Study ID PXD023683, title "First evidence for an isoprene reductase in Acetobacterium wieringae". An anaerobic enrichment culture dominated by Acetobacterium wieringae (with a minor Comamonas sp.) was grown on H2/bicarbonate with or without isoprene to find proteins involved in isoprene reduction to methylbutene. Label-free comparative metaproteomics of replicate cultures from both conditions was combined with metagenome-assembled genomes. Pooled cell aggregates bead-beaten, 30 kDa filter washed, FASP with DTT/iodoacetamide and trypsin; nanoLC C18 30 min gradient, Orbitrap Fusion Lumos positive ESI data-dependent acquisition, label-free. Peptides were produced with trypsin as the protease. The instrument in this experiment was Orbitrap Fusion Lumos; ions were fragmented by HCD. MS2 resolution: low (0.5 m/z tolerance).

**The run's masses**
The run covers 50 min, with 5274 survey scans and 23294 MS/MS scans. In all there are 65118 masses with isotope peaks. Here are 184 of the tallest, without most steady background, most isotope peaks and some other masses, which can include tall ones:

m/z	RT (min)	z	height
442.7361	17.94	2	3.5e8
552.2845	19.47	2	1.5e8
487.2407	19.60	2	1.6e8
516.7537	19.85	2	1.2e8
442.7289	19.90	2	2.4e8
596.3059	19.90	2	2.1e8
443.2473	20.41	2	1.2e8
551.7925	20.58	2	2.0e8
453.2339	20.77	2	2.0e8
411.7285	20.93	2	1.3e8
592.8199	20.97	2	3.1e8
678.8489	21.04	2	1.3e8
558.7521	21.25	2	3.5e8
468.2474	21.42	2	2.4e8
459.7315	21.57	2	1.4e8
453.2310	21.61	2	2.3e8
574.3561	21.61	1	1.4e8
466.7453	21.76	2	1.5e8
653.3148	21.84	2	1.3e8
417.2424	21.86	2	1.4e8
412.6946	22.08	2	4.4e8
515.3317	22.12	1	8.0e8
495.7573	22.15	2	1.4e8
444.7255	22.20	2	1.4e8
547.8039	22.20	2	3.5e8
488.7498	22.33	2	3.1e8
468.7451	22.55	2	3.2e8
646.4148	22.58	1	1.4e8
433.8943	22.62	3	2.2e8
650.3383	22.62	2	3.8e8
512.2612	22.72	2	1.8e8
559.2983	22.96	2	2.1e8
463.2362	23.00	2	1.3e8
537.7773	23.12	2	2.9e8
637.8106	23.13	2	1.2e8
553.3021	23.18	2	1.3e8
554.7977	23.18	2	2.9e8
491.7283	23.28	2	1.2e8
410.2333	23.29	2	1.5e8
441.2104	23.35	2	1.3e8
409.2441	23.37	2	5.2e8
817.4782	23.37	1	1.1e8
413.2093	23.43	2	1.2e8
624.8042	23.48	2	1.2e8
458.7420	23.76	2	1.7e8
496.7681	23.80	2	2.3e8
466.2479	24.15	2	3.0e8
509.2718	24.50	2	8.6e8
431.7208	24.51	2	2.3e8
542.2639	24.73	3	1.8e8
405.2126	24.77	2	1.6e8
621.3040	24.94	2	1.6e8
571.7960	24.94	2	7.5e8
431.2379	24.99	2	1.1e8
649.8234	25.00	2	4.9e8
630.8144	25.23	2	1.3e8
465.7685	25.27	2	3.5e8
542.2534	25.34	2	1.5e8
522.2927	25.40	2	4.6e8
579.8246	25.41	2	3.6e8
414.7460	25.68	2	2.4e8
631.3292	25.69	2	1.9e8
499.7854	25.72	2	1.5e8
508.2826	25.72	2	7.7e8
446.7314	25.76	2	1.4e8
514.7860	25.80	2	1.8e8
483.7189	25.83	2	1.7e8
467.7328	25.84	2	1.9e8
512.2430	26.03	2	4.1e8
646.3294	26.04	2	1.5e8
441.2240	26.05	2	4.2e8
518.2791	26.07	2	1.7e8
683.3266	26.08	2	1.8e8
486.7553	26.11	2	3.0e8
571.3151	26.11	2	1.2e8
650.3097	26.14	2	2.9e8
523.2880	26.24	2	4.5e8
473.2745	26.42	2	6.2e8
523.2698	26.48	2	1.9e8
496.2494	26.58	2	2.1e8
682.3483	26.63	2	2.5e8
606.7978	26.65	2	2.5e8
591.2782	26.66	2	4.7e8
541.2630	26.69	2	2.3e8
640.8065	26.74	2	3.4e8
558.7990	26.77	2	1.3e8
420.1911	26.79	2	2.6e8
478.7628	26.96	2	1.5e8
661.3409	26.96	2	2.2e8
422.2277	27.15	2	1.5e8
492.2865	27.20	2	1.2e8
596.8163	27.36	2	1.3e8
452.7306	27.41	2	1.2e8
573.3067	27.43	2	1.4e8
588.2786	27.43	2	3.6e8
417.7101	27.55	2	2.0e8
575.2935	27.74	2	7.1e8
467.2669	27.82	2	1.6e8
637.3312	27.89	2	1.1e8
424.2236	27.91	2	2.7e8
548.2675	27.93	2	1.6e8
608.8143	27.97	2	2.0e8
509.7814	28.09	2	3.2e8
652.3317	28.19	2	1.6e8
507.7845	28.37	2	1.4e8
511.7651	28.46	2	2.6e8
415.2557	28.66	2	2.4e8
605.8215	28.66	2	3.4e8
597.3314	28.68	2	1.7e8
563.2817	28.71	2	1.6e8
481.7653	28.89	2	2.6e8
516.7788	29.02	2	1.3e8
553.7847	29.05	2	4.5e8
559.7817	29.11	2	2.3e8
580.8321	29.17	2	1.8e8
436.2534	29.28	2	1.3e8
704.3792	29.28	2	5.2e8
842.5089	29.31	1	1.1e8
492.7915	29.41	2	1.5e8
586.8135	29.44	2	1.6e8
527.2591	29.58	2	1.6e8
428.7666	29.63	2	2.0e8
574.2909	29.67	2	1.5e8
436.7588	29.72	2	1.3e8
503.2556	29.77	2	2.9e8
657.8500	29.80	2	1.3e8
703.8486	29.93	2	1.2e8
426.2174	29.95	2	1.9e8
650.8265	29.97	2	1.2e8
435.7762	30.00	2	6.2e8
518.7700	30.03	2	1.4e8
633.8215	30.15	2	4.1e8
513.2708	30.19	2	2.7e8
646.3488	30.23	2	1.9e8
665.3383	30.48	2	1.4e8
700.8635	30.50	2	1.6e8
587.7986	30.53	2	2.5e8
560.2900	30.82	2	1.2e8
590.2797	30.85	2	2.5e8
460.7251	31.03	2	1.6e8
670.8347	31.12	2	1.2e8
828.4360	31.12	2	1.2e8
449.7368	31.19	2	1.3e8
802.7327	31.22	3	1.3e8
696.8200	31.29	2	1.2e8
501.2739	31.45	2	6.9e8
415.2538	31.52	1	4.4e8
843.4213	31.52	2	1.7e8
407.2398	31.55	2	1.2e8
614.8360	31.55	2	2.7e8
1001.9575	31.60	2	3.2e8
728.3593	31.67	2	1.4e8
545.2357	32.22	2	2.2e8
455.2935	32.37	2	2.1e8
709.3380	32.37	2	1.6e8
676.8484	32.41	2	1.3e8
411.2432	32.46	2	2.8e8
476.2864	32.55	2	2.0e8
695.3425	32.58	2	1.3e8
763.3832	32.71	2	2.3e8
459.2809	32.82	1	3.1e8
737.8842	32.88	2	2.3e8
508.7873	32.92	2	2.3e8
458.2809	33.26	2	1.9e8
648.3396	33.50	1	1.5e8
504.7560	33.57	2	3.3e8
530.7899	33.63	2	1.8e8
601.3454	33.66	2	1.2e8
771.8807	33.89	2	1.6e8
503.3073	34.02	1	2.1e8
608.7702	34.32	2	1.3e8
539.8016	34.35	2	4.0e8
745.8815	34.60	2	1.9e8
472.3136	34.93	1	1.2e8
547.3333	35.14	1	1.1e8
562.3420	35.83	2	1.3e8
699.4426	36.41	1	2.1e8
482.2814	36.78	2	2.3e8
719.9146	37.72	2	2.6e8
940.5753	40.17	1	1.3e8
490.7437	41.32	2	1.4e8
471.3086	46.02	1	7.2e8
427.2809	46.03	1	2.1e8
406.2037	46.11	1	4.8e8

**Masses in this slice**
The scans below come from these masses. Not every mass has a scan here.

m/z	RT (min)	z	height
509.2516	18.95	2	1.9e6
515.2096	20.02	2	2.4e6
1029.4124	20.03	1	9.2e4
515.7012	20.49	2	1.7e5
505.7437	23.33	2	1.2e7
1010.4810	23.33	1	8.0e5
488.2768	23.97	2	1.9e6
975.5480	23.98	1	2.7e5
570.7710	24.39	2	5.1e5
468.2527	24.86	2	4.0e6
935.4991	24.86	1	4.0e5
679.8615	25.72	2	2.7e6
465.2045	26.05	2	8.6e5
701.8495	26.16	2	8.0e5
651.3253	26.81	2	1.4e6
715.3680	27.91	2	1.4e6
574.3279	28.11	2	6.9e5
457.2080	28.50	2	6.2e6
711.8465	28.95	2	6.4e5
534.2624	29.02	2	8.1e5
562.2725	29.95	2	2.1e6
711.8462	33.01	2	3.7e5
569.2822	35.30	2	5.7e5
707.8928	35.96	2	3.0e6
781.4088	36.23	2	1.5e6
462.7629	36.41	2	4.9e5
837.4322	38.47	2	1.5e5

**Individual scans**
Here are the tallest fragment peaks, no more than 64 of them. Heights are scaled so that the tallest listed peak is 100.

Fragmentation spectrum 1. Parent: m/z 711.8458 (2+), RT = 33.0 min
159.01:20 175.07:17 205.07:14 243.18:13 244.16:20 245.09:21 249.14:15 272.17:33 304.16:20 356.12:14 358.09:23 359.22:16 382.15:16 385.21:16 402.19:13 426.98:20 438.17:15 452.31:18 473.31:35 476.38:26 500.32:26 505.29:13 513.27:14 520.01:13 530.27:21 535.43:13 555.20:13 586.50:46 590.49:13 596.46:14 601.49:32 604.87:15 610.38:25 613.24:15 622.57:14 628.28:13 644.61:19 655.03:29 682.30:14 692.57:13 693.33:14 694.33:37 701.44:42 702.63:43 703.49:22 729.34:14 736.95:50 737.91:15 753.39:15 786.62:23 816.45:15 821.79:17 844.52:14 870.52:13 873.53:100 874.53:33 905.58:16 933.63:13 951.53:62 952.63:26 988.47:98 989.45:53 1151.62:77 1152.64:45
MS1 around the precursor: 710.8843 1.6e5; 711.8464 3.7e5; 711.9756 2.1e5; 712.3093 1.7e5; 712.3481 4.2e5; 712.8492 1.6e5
Candidate sequences:
- TGLYDGDDIANIR | 99%
Peaks accounted for: y1 = 175.07, y3 = 402.19, y4 = 473.31, y5 = 586.50, y6 = 701.44, y7 = 816.45, y8 = 873.53, y9 = 988.47, y10 = 1151.62, b2 = 159.01, b3 = 272.17, y3-NH3 = 385.21, a3 = 244.16, precursor-H2O++ = 702.63, y8 iso1 = 874.53, y9 iso1 = 989.45, y10 iso1 = 1152.64

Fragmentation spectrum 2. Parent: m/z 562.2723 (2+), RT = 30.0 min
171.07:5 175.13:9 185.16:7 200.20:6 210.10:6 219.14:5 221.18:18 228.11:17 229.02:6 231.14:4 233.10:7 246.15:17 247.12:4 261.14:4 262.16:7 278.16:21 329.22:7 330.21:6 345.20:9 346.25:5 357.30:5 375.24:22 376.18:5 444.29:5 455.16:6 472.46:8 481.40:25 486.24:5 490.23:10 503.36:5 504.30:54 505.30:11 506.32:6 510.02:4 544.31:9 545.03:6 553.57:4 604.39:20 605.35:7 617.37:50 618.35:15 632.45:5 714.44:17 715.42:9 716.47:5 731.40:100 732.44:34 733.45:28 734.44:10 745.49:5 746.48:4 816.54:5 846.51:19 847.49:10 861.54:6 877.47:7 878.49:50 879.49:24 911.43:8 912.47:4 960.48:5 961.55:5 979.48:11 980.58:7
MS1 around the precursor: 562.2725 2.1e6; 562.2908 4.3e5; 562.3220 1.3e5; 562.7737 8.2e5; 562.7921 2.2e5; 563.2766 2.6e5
Candidate sequences:
- GSTFNLEEAR | 99%
Peaks accounted for: y1 = 175.13, y4 = 504.30, y5 = 617.37, y6 = 731.40, y7 = 878.49, y8 = 979.48, y4-H2O = 486.24, y6-NH3 = 714.44, y8-H2O++ = 481.40, b3-H2O = 228.11, b3 or y2 = 246.15, y3 or b4-H2O = 375.24, b5-NH3 or y8++ = 490.23, y4 iso1 = 505.30, y5 iso1 = 618.35, y6-NH3 iso1 = 715.42, y6 iso1 = 732.44, y7 iso1 = 879.49, y8 iso1 = 980.58

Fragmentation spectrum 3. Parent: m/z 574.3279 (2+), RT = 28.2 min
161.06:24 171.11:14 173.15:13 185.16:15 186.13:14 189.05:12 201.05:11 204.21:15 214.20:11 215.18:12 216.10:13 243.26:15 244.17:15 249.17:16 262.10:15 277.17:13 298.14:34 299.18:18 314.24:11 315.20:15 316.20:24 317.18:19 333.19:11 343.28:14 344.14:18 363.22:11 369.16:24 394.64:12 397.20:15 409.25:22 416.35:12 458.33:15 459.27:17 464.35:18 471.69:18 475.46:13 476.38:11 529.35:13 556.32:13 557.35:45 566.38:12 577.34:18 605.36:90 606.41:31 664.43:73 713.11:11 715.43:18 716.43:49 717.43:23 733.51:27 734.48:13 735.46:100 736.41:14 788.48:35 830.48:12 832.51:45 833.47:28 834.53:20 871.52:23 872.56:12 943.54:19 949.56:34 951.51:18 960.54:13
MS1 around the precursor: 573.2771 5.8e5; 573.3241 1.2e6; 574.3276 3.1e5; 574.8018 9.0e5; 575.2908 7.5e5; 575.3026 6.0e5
Candidate sequences: no peptide assigned

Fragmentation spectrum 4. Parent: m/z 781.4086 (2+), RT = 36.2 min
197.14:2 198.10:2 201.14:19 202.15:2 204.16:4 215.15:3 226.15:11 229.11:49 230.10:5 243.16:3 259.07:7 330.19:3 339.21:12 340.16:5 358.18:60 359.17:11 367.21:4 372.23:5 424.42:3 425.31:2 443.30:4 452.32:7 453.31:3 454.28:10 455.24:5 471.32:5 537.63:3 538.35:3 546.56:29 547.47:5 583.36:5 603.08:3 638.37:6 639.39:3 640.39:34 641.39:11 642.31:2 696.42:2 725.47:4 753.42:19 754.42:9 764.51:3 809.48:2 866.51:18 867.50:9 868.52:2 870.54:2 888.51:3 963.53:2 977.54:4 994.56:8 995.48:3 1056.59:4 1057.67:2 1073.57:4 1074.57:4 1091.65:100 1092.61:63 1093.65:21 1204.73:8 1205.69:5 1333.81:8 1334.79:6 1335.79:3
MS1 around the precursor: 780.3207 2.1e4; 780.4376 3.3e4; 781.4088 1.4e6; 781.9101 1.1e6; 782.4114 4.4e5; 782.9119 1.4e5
Candidate sequences:
- VEELPQLIGESYGK | 99%
Peaks accounted for: y2 = 204.16, y3 = 367.21, y4 = 454.28, y5 = 583.36, y6 = 640.39, y7 = 753.42, y8 = 866.51, y9 = 994.56, y10 = 1091.65, y10++ = 546.56, y11 = 1204.73, y12 = 1333.81, b2 = 229.11, b3 = 358.18, b4 = 471.32, b6 = 696.42, b7 = 809.48, y9-NH3 = 977.54, y10-H2O = 1073.57, a2 = 201.14, a3 = 330.19, a4 = 443.30, b3 iso1 = 359.17, y6 iso1 = 641.39, y7 iso1 = 754.42, y8 iso1 = 867.50, y9 iso1 = 995.48, y10 iso1 = 1092.61, y11 iso1 = 1205.69, y12 iso1 = 1334.79

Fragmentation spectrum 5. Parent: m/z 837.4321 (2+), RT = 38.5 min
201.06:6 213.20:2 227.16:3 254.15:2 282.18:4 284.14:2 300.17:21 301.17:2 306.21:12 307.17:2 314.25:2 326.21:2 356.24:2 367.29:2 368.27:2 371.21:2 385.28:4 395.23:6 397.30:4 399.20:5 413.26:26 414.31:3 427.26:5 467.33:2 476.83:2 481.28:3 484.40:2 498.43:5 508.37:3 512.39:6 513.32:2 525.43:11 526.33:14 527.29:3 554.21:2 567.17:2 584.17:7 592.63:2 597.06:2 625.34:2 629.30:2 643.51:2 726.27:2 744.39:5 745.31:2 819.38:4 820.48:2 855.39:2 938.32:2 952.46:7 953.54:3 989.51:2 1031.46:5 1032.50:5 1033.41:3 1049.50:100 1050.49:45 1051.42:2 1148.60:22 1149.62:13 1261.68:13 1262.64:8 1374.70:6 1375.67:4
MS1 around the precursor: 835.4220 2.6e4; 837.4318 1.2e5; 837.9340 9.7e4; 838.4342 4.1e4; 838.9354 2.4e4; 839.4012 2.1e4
Candidate sequences:
- EAVIIVPPVGDYDMR | 99%
Peaks accounted for: y2 = 306.21, y4 = 584.17, y8 = 952.46, y9 = 1049.50, y9++ = 525.43, y10 = 1148.60, y11 = 1261.68, y12 = 1374.70, b2 = 201.06, b3 = 300.17, b4 = 413.26, b5 = 526.33, b8 = 819.38, y4-NH3 = 567.17, y9-H2O = 1031.46, y9-NH3 = 1032.50, b3-H2O = 282.18, b4-H2O = 395.23, b5-H2O = 508.37, a4 = 385.28, a5 = 498.43, b4 iso1 = 414.31, b5 iso1 = 527.29, b8 iso1 = 820.48, y8 iso1 = 953.54, y9-NH3 iso1 = 1033.41, y9 iso1 = 1050.49, y10 iso1 = 1149.62, y11 iso1 = 1262.64, y12 iso1 = 1375.67

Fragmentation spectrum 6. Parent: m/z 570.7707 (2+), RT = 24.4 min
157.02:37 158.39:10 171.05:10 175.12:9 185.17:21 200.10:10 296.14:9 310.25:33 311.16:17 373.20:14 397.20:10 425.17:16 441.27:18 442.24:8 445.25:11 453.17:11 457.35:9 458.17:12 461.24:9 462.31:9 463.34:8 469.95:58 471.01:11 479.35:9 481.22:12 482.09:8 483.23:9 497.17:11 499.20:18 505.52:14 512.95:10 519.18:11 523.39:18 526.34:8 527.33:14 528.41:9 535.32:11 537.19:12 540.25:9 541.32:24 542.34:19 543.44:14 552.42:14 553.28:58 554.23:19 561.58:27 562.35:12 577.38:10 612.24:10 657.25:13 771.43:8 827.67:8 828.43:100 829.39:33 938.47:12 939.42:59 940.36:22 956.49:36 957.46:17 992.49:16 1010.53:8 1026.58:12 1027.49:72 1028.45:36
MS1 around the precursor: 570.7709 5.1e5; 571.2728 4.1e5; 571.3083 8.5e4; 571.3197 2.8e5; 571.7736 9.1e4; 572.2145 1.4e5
Candidate sequences:
- IAQGNDTMYK | 99%
Peaks accounted for: y2 = 310.25, y3 = 441.27, y4 = 542.34, y5 = 657.25, y6 = 771.43, y7 = 828.43, y8 = 956.49, y9 = 1027.49, b2 = 185.17, y8-H2O = 938.47, y8-NH3 = 939.42, y8-H2O++ = 469.95, y9-NH3 = 1010.53, b3-NH3 = 296.14, y7 iso1 = 829.39, y8-NH3 iso1 = 940.36, y8 iso1 = 957.46, y9 iso1 = 1028.45

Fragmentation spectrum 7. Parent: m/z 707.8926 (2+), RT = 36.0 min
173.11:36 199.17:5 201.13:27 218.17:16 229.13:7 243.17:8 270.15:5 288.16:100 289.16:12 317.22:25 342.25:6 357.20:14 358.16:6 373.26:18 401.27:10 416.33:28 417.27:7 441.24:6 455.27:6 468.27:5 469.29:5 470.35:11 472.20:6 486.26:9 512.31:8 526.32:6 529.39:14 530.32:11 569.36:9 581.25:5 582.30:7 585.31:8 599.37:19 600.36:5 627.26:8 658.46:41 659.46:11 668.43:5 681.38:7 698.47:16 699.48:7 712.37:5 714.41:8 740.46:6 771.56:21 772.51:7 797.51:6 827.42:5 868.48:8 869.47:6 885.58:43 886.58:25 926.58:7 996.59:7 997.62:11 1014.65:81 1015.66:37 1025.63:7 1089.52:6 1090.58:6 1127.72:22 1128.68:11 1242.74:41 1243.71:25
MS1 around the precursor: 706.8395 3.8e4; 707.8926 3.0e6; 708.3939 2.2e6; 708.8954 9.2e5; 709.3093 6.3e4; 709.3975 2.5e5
Candidate sequences:
- TADIENIEIVVAK | 99%
Peaks accounted for: y2 = 218.17, y3 = 317.22, y4 = 416.33, y5 = 529.39, y6 = 658.46, y7 = 771.56, y8 = 885.58, y9 = 1014.65, y10 = 1127.72, y11 = 1242.74, b2 = 173.11, b3 = 288.16, b4 = 401.27, b5 = 530.32, y2-NH3 = 201.13, y9-H2O = 996.59, y9-NH3 = 997.62, b3-H2O = 270.15, b5-H2O = 512.31, b6-NH3 = 627.26, b7-NH3 = 740.46, a4 = 373.26, y4 iso1 = 417.27, y6 iso1 = 659.46, y7 iso1 = 772.51, y8 iso1 = 886.58, y9 iso1 = 1015.66, y10 iso1 = 1128.68, y11 iso1 = 1243.71

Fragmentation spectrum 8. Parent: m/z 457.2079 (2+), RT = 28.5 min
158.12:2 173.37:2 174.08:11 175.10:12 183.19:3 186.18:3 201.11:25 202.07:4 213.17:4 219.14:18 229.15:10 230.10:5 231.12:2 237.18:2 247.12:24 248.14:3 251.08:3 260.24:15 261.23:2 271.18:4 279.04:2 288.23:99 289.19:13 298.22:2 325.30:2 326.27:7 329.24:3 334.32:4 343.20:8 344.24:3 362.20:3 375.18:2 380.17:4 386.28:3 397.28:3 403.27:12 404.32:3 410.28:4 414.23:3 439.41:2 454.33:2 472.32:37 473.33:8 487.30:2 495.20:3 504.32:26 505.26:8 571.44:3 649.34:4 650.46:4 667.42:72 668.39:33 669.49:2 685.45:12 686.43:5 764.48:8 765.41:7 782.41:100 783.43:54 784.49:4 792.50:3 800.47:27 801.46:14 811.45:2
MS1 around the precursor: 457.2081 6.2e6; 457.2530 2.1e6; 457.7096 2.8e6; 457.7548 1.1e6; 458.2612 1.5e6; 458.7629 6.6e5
Candidate sequences:
- MDYTDIR | 99%
Peaks accounted for: y1 = 175.10, y2 = 288.23, y3 = 403.27, y4 = 504.32, y5 = 667.42, y6 = 782.41, b2 = 247.12, b3 = 410.28, y1-NH3 = 158.12, y2-NH3 = 271.18, y3-NH3 = 386.28, y4-NH3 = 487.30, y5-H2O = 649.34, y6-H2O = 764.48, b2-H2O = 229.15, a2 = 219.14, y3 iso1 = 404.32, y4 iso1 = 505.26, y5 iso1 = 668.39, y6 iso1 = 783.43

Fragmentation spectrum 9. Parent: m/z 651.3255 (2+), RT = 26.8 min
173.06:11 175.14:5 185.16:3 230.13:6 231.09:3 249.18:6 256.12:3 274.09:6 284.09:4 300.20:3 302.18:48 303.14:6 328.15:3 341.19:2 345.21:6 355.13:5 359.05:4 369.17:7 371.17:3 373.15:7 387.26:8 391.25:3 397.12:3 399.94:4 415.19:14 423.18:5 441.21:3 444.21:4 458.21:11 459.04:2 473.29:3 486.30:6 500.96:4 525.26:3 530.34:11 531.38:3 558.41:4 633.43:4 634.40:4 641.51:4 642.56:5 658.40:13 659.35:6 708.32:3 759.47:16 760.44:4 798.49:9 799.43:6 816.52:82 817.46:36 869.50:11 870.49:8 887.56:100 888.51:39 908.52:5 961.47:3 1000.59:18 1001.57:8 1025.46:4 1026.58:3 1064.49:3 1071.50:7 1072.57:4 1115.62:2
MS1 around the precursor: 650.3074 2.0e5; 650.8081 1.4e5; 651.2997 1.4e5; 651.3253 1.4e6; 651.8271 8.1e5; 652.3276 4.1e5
Candidate sequences:
- N(+0.98)GEIAGTQGQGLR | 99%
Peaks accounted for: y1 = 175.14, y3 = 345.21, y4 = 473.29, y5 = 530.34, y6 = 658.40, y7 = 759.47, y8 = 816.52, y9 = 887.56, y10 = 1000.59, y10++ = 500.96, b2 = 173.06, b3 = 302.18, b4 = 415.19, b5 = 486.30, y3-NH3 = 328.15, y8-H2O = 798.49, y9-H2O = 869.50, b3-H2O = 284.09, b4-H2O = 397.12, b6-H2O = 525.26, a3 = 274.09, a4 = 387.26, a5 = 458.21, y5 iso1 = 531.38, y6 iso1 = 659.35, y7 iso1 = 760.44, y8 iso1 = 817.46, y9 iso1 = 888.51, y10 iso1 = 1001.57

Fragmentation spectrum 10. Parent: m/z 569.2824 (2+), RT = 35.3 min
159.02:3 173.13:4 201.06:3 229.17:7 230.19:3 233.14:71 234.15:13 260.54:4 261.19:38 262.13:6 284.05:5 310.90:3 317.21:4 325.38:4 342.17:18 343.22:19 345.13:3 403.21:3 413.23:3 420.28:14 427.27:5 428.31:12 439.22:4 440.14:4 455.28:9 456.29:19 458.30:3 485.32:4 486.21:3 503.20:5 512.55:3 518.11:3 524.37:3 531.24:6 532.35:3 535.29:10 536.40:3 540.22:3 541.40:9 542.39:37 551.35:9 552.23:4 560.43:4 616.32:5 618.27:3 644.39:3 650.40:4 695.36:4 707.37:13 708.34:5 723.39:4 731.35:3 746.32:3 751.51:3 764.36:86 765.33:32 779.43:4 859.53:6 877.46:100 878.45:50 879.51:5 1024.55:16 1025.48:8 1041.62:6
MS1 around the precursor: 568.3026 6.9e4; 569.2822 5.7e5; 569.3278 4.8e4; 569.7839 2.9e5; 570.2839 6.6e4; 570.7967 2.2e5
Candidate sequences:
- LFLGGDDWSK | 99%
Peaks accounted for: y2 = 234.15, y3 = 420.28, y4 = 535.29, y5 = 650.40, y6 = 707.37, y7 = 764.36, y8 = 877.46, y8++ = 439.22, y9 = 1024.55, b2 = 261.19, y7-H2O = 746.32, y8-H2O = 859.53, b4-H2O = 413.23, a2 = 233.14, precursor-H2O++ = 560.43, y4 iso1 = 536.40, y6 iso1 = 708.34, y7 iso1 = 765.33, y8 iso1 = 878.45, y9 iso1 = 1025.48

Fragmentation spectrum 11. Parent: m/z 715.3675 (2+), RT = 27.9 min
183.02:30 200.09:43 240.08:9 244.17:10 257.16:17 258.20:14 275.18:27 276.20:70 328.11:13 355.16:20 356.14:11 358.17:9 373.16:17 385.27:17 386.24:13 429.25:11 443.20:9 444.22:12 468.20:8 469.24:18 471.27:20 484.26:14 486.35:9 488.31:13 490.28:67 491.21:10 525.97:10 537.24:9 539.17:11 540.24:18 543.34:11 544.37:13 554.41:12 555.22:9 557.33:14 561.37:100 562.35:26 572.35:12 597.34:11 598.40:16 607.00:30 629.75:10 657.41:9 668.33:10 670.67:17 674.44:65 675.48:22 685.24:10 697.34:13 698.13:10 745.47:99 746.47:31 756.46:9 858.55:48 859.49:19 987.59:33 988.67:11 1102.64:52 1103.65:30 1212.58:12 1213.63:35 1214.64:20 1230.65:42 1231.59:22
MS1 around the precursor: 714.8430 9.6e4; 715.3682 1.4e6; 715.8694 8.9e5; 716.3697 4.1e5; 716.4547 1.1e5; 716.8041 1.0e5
Candidate sequences:
- AQQDELAIASQQK | 99%
Peaks accounted for: y2 = 275.18, y4 = 490.28, y5 = 561.37, y6 = 674.44, y7 = 745.47, y8 = 858.55, y9 = 987.59, y10 = 1102.64, y11 = 1230.65, b2 = 200.09, b3 = 328.11, b4 = 443.20, b5 = 572.35, b6 = 685.24, b7 = 756.46, y2-H2O = 257.16, y3-H2O = 385.27, y5-H2O = 543.34, y11-NH3 = 1213.63, b2-NH3 = 183.02, b6-NH3 = 668.33, a5 or y5-NH3 = 544.37, y6-NH3 or a6 = 657.41, y4 iso1 = 491.21, y5 iso1 = 562.35, y6 iso1 = 675.48, y7 iso1 = 746.47, y8 iso1 = 859.49, y9 iso1 = 988.67, y10 iso1 = 1103.65, y11-NH3 iso1 = 1214.64, y11 iso1 = 1231.59

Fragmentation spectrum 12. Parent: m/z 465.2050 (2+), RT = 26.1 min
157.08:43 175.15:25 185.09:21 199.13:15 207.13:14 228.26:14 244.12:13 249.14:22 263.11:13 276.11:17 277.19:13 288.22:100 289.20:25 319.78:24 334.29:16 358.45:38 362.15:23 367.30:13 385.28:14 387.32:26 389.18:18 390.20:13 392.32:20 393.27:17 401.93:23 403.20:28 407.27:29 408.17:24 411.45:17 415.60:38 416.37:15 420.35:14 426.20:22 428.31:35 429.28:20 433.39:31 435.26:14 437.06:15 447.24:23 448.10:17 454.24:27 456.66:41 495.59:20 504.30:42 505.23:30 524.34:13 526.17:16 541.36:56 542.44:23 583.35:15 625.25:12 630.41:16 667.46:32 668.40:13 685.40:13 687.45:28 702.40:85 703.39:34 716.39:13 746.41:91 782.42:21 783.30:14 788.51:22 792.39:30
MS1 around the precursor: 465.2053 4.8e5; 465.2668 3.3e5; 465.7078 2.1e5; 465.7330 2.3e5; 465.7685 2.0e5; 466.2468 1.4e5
Relative to scan 8, the neutral mass is about 15.99 Da heavier. The peaks in common include that scan's y1, y2, y3, y4, y5 and y6. Shifted by that mass: scan 8's b2 to 263.11, b3 to 426.20.
Candidate sequences:
- M(+15.99)DYTDIR | 99%
Peaks accounted for: y1 = 175.15, y2 = 288.22, y3 = 403.20, y4 = 504.30, y5 = 667.46, y5++ = 334.29, y6 = 782.42, b2 = 263.11, b3 = 426.20, y1-H2O = 157.08, y3-H2O = 385.28, y5 iso1 = 668.40

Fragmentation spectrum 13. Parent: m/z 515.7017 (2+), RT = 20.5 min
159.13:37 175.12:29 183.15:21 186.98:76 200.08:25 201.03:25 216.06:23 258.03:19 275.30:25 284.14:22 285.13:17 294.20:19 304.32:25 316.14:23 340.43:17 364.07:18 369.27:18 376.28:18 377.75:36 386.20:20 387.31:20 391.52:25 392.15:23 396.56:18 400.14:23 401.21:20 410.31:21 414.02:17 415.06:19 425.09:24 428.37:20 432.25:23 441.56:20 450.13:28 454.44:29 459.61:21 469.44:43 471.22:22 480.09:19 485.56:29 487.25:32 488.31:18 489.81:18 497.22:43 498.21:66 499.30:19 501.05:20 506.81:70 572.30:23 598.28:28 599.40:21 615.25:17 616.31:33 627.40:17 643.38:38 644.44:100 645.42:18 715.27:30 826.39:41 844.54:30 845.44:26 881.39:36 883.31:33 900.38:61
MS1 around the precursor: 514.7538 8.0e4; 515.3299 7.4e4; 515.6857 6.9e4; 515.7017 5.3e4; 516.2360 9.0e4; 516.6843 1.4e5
Candidate sequences:
- GEEVESN(+0.98)HE | 98%
Peaks accounted for: y3 = 400.14, y4 = 487.25, y5 = 616.31, y6 = 715.27, y7 = 844.54, b2 = 186.98, b3 = 316.14, b4 = 415.06, b8 = 883.31, y5-H2O = 598.28, a2 = 159.13, precursor-H2O++ = 506.81

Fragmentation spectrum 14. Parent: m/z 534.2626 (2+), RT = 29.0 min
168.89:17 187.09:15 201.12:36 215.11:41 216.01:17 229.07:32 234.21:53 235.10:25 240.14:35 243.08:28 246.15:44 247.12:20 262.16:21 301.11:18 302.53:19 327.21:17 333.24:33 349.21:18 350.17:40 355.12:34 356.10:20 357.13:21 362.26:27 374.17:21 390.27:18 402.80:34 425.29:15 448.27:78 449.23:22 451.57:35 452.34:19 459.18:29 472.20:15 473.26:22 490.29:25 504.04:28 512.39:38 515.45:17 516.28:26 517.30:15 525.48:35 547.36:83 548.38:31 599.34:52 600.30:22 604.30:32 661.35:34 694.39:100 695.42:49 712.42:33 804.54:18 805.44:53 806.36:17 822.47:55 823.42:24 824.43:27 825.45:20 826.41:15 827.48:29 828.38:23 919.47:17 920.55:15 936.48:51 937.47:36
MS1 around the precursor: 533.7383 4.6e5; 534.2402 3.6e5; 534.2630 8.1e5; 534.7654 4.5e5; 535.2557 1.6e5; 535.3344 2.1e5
Candidate sequences:
- MNQFVDVSK | 99%
Peaks accounted for: y2 = 234.21, y3 = 333.24, y4 = 448.27, y5 = 547.36, y6 = 694.39, y7 = 822.47, y8 = 936.48, b2 = 246.15, b3 = 374.17, y8-NH3 = 919.47, b2-NH3 = 229.07, b3-NH3 = 357.13, precursor-H2O++ = 525.48, y4 iso1 = 449.23, y5 iso1 = 548.38, y6 iso1 = 695.42, y7 iso1 = 823.42, y8 iso1 = 937.47

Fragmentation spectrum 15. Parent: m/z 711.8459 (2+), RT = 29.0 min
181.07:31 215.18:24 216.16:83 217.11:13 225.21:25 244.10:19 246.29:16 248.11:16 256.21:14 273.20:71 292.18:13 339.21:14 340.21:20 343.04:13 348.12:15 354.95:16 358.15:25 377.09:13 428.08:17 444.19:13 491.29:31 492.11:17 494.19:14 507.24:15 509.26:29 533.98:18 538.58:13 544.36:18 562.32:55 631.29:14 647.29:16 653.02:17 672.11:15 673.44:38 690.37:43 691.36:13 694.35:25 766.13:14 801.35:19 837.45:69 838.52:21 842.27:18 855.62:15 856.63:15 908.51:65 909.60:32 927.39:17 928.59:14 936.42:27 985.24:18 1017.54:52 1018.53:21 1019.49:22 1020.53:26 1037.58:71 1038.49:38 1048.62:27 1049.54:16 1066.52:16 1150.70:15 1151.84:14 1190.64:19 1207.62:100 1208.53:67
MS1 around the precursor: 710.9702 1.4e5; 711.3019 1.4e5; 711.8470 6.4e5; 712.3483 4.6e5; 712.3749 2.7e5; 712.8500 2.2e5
Candidate sequences:
- SQGIEAFQANETK | 99%
Peaks accounted for: y2 = 248.11, y4 = 491.29, y5 = 562.32, y6 = 690.37, y7 = 837.45, y8 = 908.51, y9 = 1037.58, y10 = 1150.70, y11 = 1207.62, b2 = 216.16, b3 = 273.20, y5-H2O = 544.36, y9-H2O = 1019.49, y9-NH3 = 1020.53, y11-NH3 = 1190.64, b3-NH3 = 256.21, y6 iso1 = 691.36, y7 iso1 = 838.52, y8 iso1 = 909.60, y9 iso1 = 1038.49, y11 iso1 = 1208.53

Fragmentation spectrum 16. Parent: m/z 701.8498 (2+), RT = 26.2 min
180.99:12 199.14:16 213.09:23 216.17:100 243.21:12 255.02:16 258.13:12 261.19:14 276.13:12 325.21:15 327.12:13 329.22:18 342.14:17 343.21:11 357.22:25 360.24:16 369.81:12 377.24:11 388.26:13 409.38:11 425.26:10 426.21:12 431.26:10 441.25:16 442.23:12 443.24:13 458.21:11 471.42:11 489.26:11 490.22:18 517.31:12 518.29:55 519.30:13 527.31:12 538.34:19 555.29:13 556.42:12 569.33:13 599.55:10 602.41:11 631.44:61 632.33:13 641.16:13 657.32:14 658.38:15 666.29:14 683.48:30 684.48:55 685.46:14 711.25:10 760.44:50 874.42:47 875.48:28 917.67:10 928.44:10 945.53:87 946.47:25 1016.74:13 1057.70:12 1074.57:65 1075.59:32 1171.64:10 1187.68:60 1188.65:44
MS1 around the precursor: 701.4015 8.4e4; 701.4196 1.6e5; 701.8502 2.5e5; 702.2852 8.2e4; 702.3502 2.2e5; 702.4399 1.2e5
Candidate sequences:
- SQLEANEISQQR | 99%
Peaks accounted for: y3 = 431.26, y4 = 518.29, y5 = 631.44, y6 = 760.44, y7 = 874.42, y8 = 945.53, y9 = 1074.57, y10 = 1187.68, y11++ = 658.38, b2 = 216.17, b3 = 329.22, b4 = 458.21, b2-NH3 = 199.14, b4-NH3 = 441.25, y4 iso1 = 519.30, y5 iso1 = 632.33, y7 iso1 = 875.48, y8 iso1 = 946.47, y9 iso1 = 1075.59, y10 iso1 = 1188.65

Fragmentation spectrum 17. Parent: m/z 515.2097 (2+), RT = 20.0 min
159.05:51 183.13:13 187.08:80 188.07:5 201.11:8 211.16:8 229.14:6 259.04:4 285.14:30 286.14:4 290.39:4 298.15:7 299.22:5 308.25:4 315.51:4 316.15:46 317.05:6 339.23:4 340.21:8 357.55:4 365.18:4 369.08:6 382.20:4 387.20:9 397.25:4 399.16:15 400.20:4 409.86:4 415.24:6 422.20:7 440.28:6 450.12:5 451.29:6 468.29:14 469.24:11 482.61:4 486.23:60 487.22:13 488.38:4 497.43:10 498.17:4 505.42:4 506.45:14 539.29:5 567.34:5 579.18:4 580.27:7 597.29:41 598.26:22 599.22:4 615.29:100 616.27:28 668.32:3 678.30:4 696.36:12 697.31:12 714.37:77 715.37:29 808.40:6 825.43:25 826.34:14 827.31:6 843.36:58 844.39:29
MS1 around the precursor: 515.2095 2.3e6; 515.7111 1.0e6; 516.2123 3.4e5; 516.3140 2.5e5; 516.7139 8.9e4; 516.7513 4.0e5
Against scan 13, this peptide measures about 0.98 Da lighter. The peaks in common include scan 13's b2, b3 and b4.
Candidate sequences:
- GEEVESNHE | 99%
Peaks accounted for: y2 = 285.14, y3 = 399.16, y4 = 486.23, y5 = 615.29, y6 = 714.37, y7 = 843.36, y7++ = 422.20, b2 = 187.08, b3 = 316.15, b4 = 415.24, y3-NH3 = 382.20, y4-H2O = 468.29, y6-H2O = 696.36, y7-H2O = 825.43, b3-H2O = 298.15, b4-H2O = 397.25, a2 = 159.05, a4 = 387.20, precursor-H2O++ = 506.45, y3 iso1 = 400.20, y4 iso1 = 487.22, y5 iso1 = 616.27, y6 iso1 = 715.37, y7 iso1 = 844.39

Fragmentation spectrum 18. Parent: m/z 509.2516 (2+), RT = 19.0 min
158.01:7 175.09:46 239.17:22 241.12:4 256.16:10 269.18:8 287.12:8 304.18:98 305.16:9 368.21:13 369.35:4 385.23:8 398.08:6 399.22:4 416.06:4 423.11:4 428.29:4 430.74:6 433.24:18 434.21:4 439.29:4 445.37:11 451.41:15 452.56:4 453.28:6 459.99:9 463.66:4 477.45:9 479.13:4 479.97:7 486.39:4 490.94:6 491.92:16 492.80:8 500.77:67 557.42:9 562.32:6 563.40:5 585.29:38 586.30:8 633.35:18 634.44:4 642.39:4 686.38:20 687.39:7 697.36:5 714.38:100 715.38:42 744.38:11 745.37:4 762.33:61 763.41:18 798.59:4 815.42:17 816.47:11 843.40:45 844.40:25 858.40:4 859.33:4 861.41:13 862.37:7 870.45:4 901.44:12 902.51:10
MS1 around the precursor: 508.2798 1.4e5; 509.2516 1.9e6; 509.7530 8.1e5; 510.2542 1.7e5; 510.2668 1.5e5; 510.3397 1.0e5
Candidate sequences:
- VREAEEER | 99%
Peaks accounted for: y1 = 175.09, y2 = 304.18, y3 = 433.24, y4 = 562.32, y5 = 633.35, y6 = 762.33, y7++ = 459.99, b2 = 256.16, b3 = 385.23, b5 = 585.29, b6 = 714.38, b7 = 843.40, y1-NH3 = 158.01, y2-NH3 = 287.12, y6-H2O = 744.38, y7-NH3 = 901.44, b2-NH3 = 239.17, b3-NH3 = 368.21, b4-NH3 = 439.29, b6-NH3 = 697.36, a4 = 428.29, a6 = 686.38, a7 = 815.42, b3-NH3 iso1 = 369.35, y3 iso1 = 434.21, b5 iso1 = 586.30, y5 iso1 = 634.44, b6 iso1 = 715.38, y6 iso1 = 763.41, b7 iso1 = 844.40

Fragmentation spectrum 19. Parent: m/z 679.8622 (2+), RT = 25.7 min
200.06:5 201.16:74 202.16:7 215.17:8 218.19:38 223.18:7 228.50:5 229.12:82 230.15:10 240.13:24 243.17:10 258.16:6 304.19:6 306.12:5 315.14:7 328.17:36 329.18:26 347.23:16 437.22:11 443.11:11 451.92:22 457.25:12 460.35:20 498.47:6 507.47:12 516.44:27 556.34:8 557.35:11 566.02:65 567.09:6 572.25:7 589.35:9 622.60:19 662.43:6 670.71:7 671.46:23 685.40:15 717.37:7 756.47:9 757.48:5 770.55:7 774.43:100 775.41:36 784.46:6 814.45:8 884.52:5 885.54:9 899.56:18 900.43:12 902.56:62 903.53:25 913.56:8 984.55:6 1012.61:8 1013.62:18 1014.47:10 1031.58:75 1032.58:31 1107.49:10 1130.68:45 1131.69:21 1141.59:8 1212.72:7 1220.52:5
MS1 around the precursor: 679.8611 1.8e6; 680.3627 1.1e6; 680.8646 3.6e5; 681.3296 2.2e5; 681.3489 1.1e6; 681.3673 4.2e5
Candidate sequences:
- DIVEKGQEIEAK | 99%
Peaks accounted for: y2 = 218.19, y3 = 347.23, y4 = 460.35, y5 = 589.35, y6 = 717.37, y7 = 774.43, y8 = 902.56, y8++ = 451.92, y9 = 1031.58, y9++ = 516.44, y10 = 1130.68, y10++ = 566.02, y11++ = 622.60, b2 = 229.12, b3 = 328.17, b4 = 457.25, b7 = 770.55, b8 = 899.56, b9 = 1012.61, b10 = 1141.59, b11 = 1212.72, y5-NH3 = 572.25, y7-H2O = 756.47, y8-H2O = 884.52, y8-NH3 = 885.54, y9-H2O = 1013.62, a2 = 201.16, a5 = 557.35, a9 = 984.55, y7 iso1 = 775.41, b8 iso1 = 900.43, y8 iso1 = 903.53, y9-H2O iso1 = 1014.47, y9 iso1 = 1032.58, y10 iso1 = 1131.69

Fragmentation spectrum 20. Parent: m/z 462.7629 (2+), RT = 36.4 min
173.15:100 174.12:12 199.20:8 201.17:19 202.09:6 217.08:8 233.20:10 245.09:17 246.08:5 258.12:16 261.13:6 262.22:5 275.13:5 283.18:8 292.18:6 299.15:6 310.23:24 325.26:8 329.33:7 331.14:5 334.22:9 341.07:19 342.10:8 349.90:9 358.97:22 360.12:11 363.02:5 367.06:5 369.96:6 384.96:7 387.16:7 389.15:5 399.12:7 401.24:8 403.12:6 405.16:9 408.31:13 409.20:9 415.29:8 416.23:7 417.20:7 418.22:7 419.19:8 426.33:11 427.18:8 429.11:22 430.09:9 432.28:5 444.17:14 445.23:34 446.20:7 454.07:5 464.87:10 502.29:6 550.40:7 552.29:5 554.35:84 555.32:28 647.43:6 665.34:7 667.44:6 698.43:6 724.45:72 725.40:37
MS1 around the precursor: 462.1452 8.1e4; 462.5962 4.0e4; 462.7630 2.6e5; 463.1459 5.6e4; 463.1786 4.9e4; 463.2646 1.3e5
Candidate sequences:
- SLGLPFYK | 95%
Peaks accounted for: y2 = 310.23, y4 = 554.35, y5 = 667.44, y5++ = 334.22, y6 = 724.45, b2 = 201.17, b3 = 258.12, y2-H2O = 292.18, a2 = 173.15, y4 iso1 = 555.32, y6 iso1 = 725.40

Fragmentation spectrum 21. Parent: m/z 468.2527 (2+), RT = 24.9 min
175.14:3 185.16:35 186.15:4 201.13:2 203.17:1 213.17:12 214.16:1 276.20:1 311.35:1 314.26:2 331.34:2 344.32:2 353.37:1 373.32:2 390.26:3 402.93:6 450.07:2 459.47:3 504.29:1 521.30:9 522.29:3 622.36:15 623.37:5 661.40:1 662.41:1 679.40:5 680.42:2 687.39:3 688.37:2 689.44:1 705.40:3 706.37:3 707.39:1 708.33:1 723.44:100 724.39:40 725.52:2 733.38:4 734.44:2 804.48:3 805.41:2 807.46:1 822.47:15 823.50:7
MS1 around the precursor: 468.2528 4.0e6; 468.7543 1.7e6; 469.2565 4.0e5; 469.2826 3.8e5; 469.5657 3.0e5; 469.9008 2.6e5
Candidate sequences:
- IVTTMNTR | 99%
Peaks accounted for: y1 = 175.14, y3 = 390.26, y4 = 521.30, y5 = 622.36, y6 = 723.44, y7 = 822.47, b2 = 213.17, y6-H2O = 705.40, y6-NH3 = 706.37, y7-H2O = 804.48, a2 = 185.16, a7 = 733.38, precursor-H2O++ = 459.47, y4 iso1 = 522.29, y5 iso1 = 623.37, y6-NH3 iso1 = 707.39, y6 iso1 = 724.39, y7 iso1 = 823.50

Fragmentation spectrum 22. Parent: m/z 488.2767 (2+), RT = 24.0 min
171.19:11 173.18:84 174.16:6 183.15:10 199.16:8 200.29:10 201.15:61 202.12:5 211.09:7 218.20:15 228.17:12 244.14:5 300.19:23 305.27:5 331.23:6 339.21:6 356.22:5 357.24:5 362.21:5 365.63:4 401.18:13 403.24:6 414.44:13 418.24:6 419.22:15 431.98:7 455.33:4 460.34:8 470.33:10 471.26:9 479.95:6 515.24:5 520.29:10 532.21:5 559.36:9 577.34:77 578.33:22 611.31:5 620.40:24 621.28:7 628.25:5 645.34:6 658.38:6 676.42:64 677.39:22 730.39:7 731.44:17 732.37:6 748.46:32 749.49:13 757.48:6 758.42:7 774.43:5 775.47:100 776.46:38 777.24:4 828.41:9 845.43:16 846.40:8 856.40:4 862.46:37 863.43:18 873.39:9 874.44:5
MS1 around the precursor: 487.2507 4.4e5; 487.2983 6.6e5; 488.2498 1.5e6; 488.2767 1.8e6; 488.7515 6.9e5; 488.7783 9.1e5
Candidate sequences:
- TVVVGTGGTGK | 99%
Peaks accounted for: y3 = 305.27, y4 = 362.21, y5 = 419.22, y6 = 520.29, y7 = 577.34, y8 = 676.42, y9 = 775.47, b2 = 201.15, b3 = 300.19, y7-H2O = 559.36, y8-H2O = 658.38, y9-H2O = 757.48, y9-NH3 = 758.42, b2-H2O = 183.15, a2 = 173.18, y7 iso1 = 578.33, y8 iso1 = 677.39, y9 iso1 = 776.46

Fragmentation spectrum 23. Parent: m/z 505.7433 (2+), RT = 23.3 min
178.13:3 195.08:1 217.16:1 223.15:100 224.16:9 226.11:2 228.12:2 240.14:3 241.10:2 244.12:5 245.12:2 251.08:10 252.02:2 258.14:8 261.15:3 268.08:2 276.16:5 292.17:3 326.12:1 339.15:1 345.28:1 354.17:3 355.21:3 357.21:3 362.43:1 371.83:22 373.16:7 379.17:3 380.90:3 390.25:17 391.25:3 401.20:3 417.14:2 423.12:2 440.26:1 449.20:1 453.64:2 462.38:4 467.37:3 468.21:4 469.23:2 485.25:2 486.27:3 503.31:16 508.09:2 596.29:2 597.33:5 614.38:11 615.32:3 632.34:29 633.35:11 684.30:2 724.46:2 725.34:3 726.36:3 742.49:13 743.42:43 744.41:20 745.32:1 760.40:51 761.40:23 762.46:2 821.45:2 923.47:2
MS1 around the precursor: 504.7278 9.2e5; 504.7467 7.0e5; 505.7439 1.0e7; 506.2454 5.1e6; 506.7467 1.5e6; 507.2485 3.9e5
Candidate sequences:
- SYQEINEK | 99%
Peaks accounted for: y2 = 276.16, y3 = 390.25, y4 = 503.31, y5 = 632.34, y6 = 760.40, y6++ = 380.90, y7++ = 462.38, b2 = 251.08, b3 = 379.17, y2-H2O = 258.14, y3-NH3 = 373.16, y4-NH3 = 486.27, y5-H2O = 614.38, y6-NH3 = 743.42, y6-H2O++ = 371.83, a2 = 223.15, y3 iso1 = 391.25, y5 iso1 = 633.35, y6-NH3 iso1 = 744.41, y6 iso1 = 761.40

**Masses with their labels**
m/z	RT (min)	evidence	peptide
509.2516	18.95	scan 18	VREAEEER
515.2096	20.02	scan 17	GEEVESNHE
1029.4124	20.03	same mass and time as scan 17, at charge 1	GEEVESNHE
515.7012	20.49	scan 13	GEEVESN(+0.98)HE
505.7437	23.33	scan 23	SYQEINEK
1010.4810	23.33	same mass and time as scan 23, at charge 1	SYQEINEK
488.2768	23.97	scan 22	TVVVGTGGTGK
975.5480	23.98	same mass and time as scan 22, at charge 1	TVVVGTGGTGK
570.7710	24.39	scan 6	IAQGNDTMYK
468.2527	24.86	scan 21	IVTTMNTR
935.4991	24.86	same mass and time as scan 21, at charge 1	IVTTMNTR
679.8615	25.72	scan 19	DIVEKGQEIEAK
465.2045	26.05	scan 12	M(+15.99)DYTDIR
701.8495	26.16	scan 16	SQLEANEISQQR
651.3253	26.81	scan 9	N(+0.98)GEIAGTQGQGLR
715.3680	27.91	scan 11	AQQDELAIASQQK
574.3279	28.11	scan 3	not assigned
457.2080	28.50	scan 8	MDYTDIR
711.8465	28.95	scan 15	SQGIEAFQANETK
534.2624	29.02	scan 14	MNQFVDVSK
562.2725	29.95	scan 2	GSTFNLEEAR
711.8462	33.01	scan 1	TGLYDGDDIANIR
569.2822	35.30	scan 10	LFLGGDDWSK
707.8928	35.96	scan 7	TADIENIEIVVAK
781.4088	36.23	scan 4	VEELPQLIGESYGK
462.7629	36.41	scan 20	SLGLPFYK
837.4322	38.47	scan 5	EAVIIVPPVGDYDMR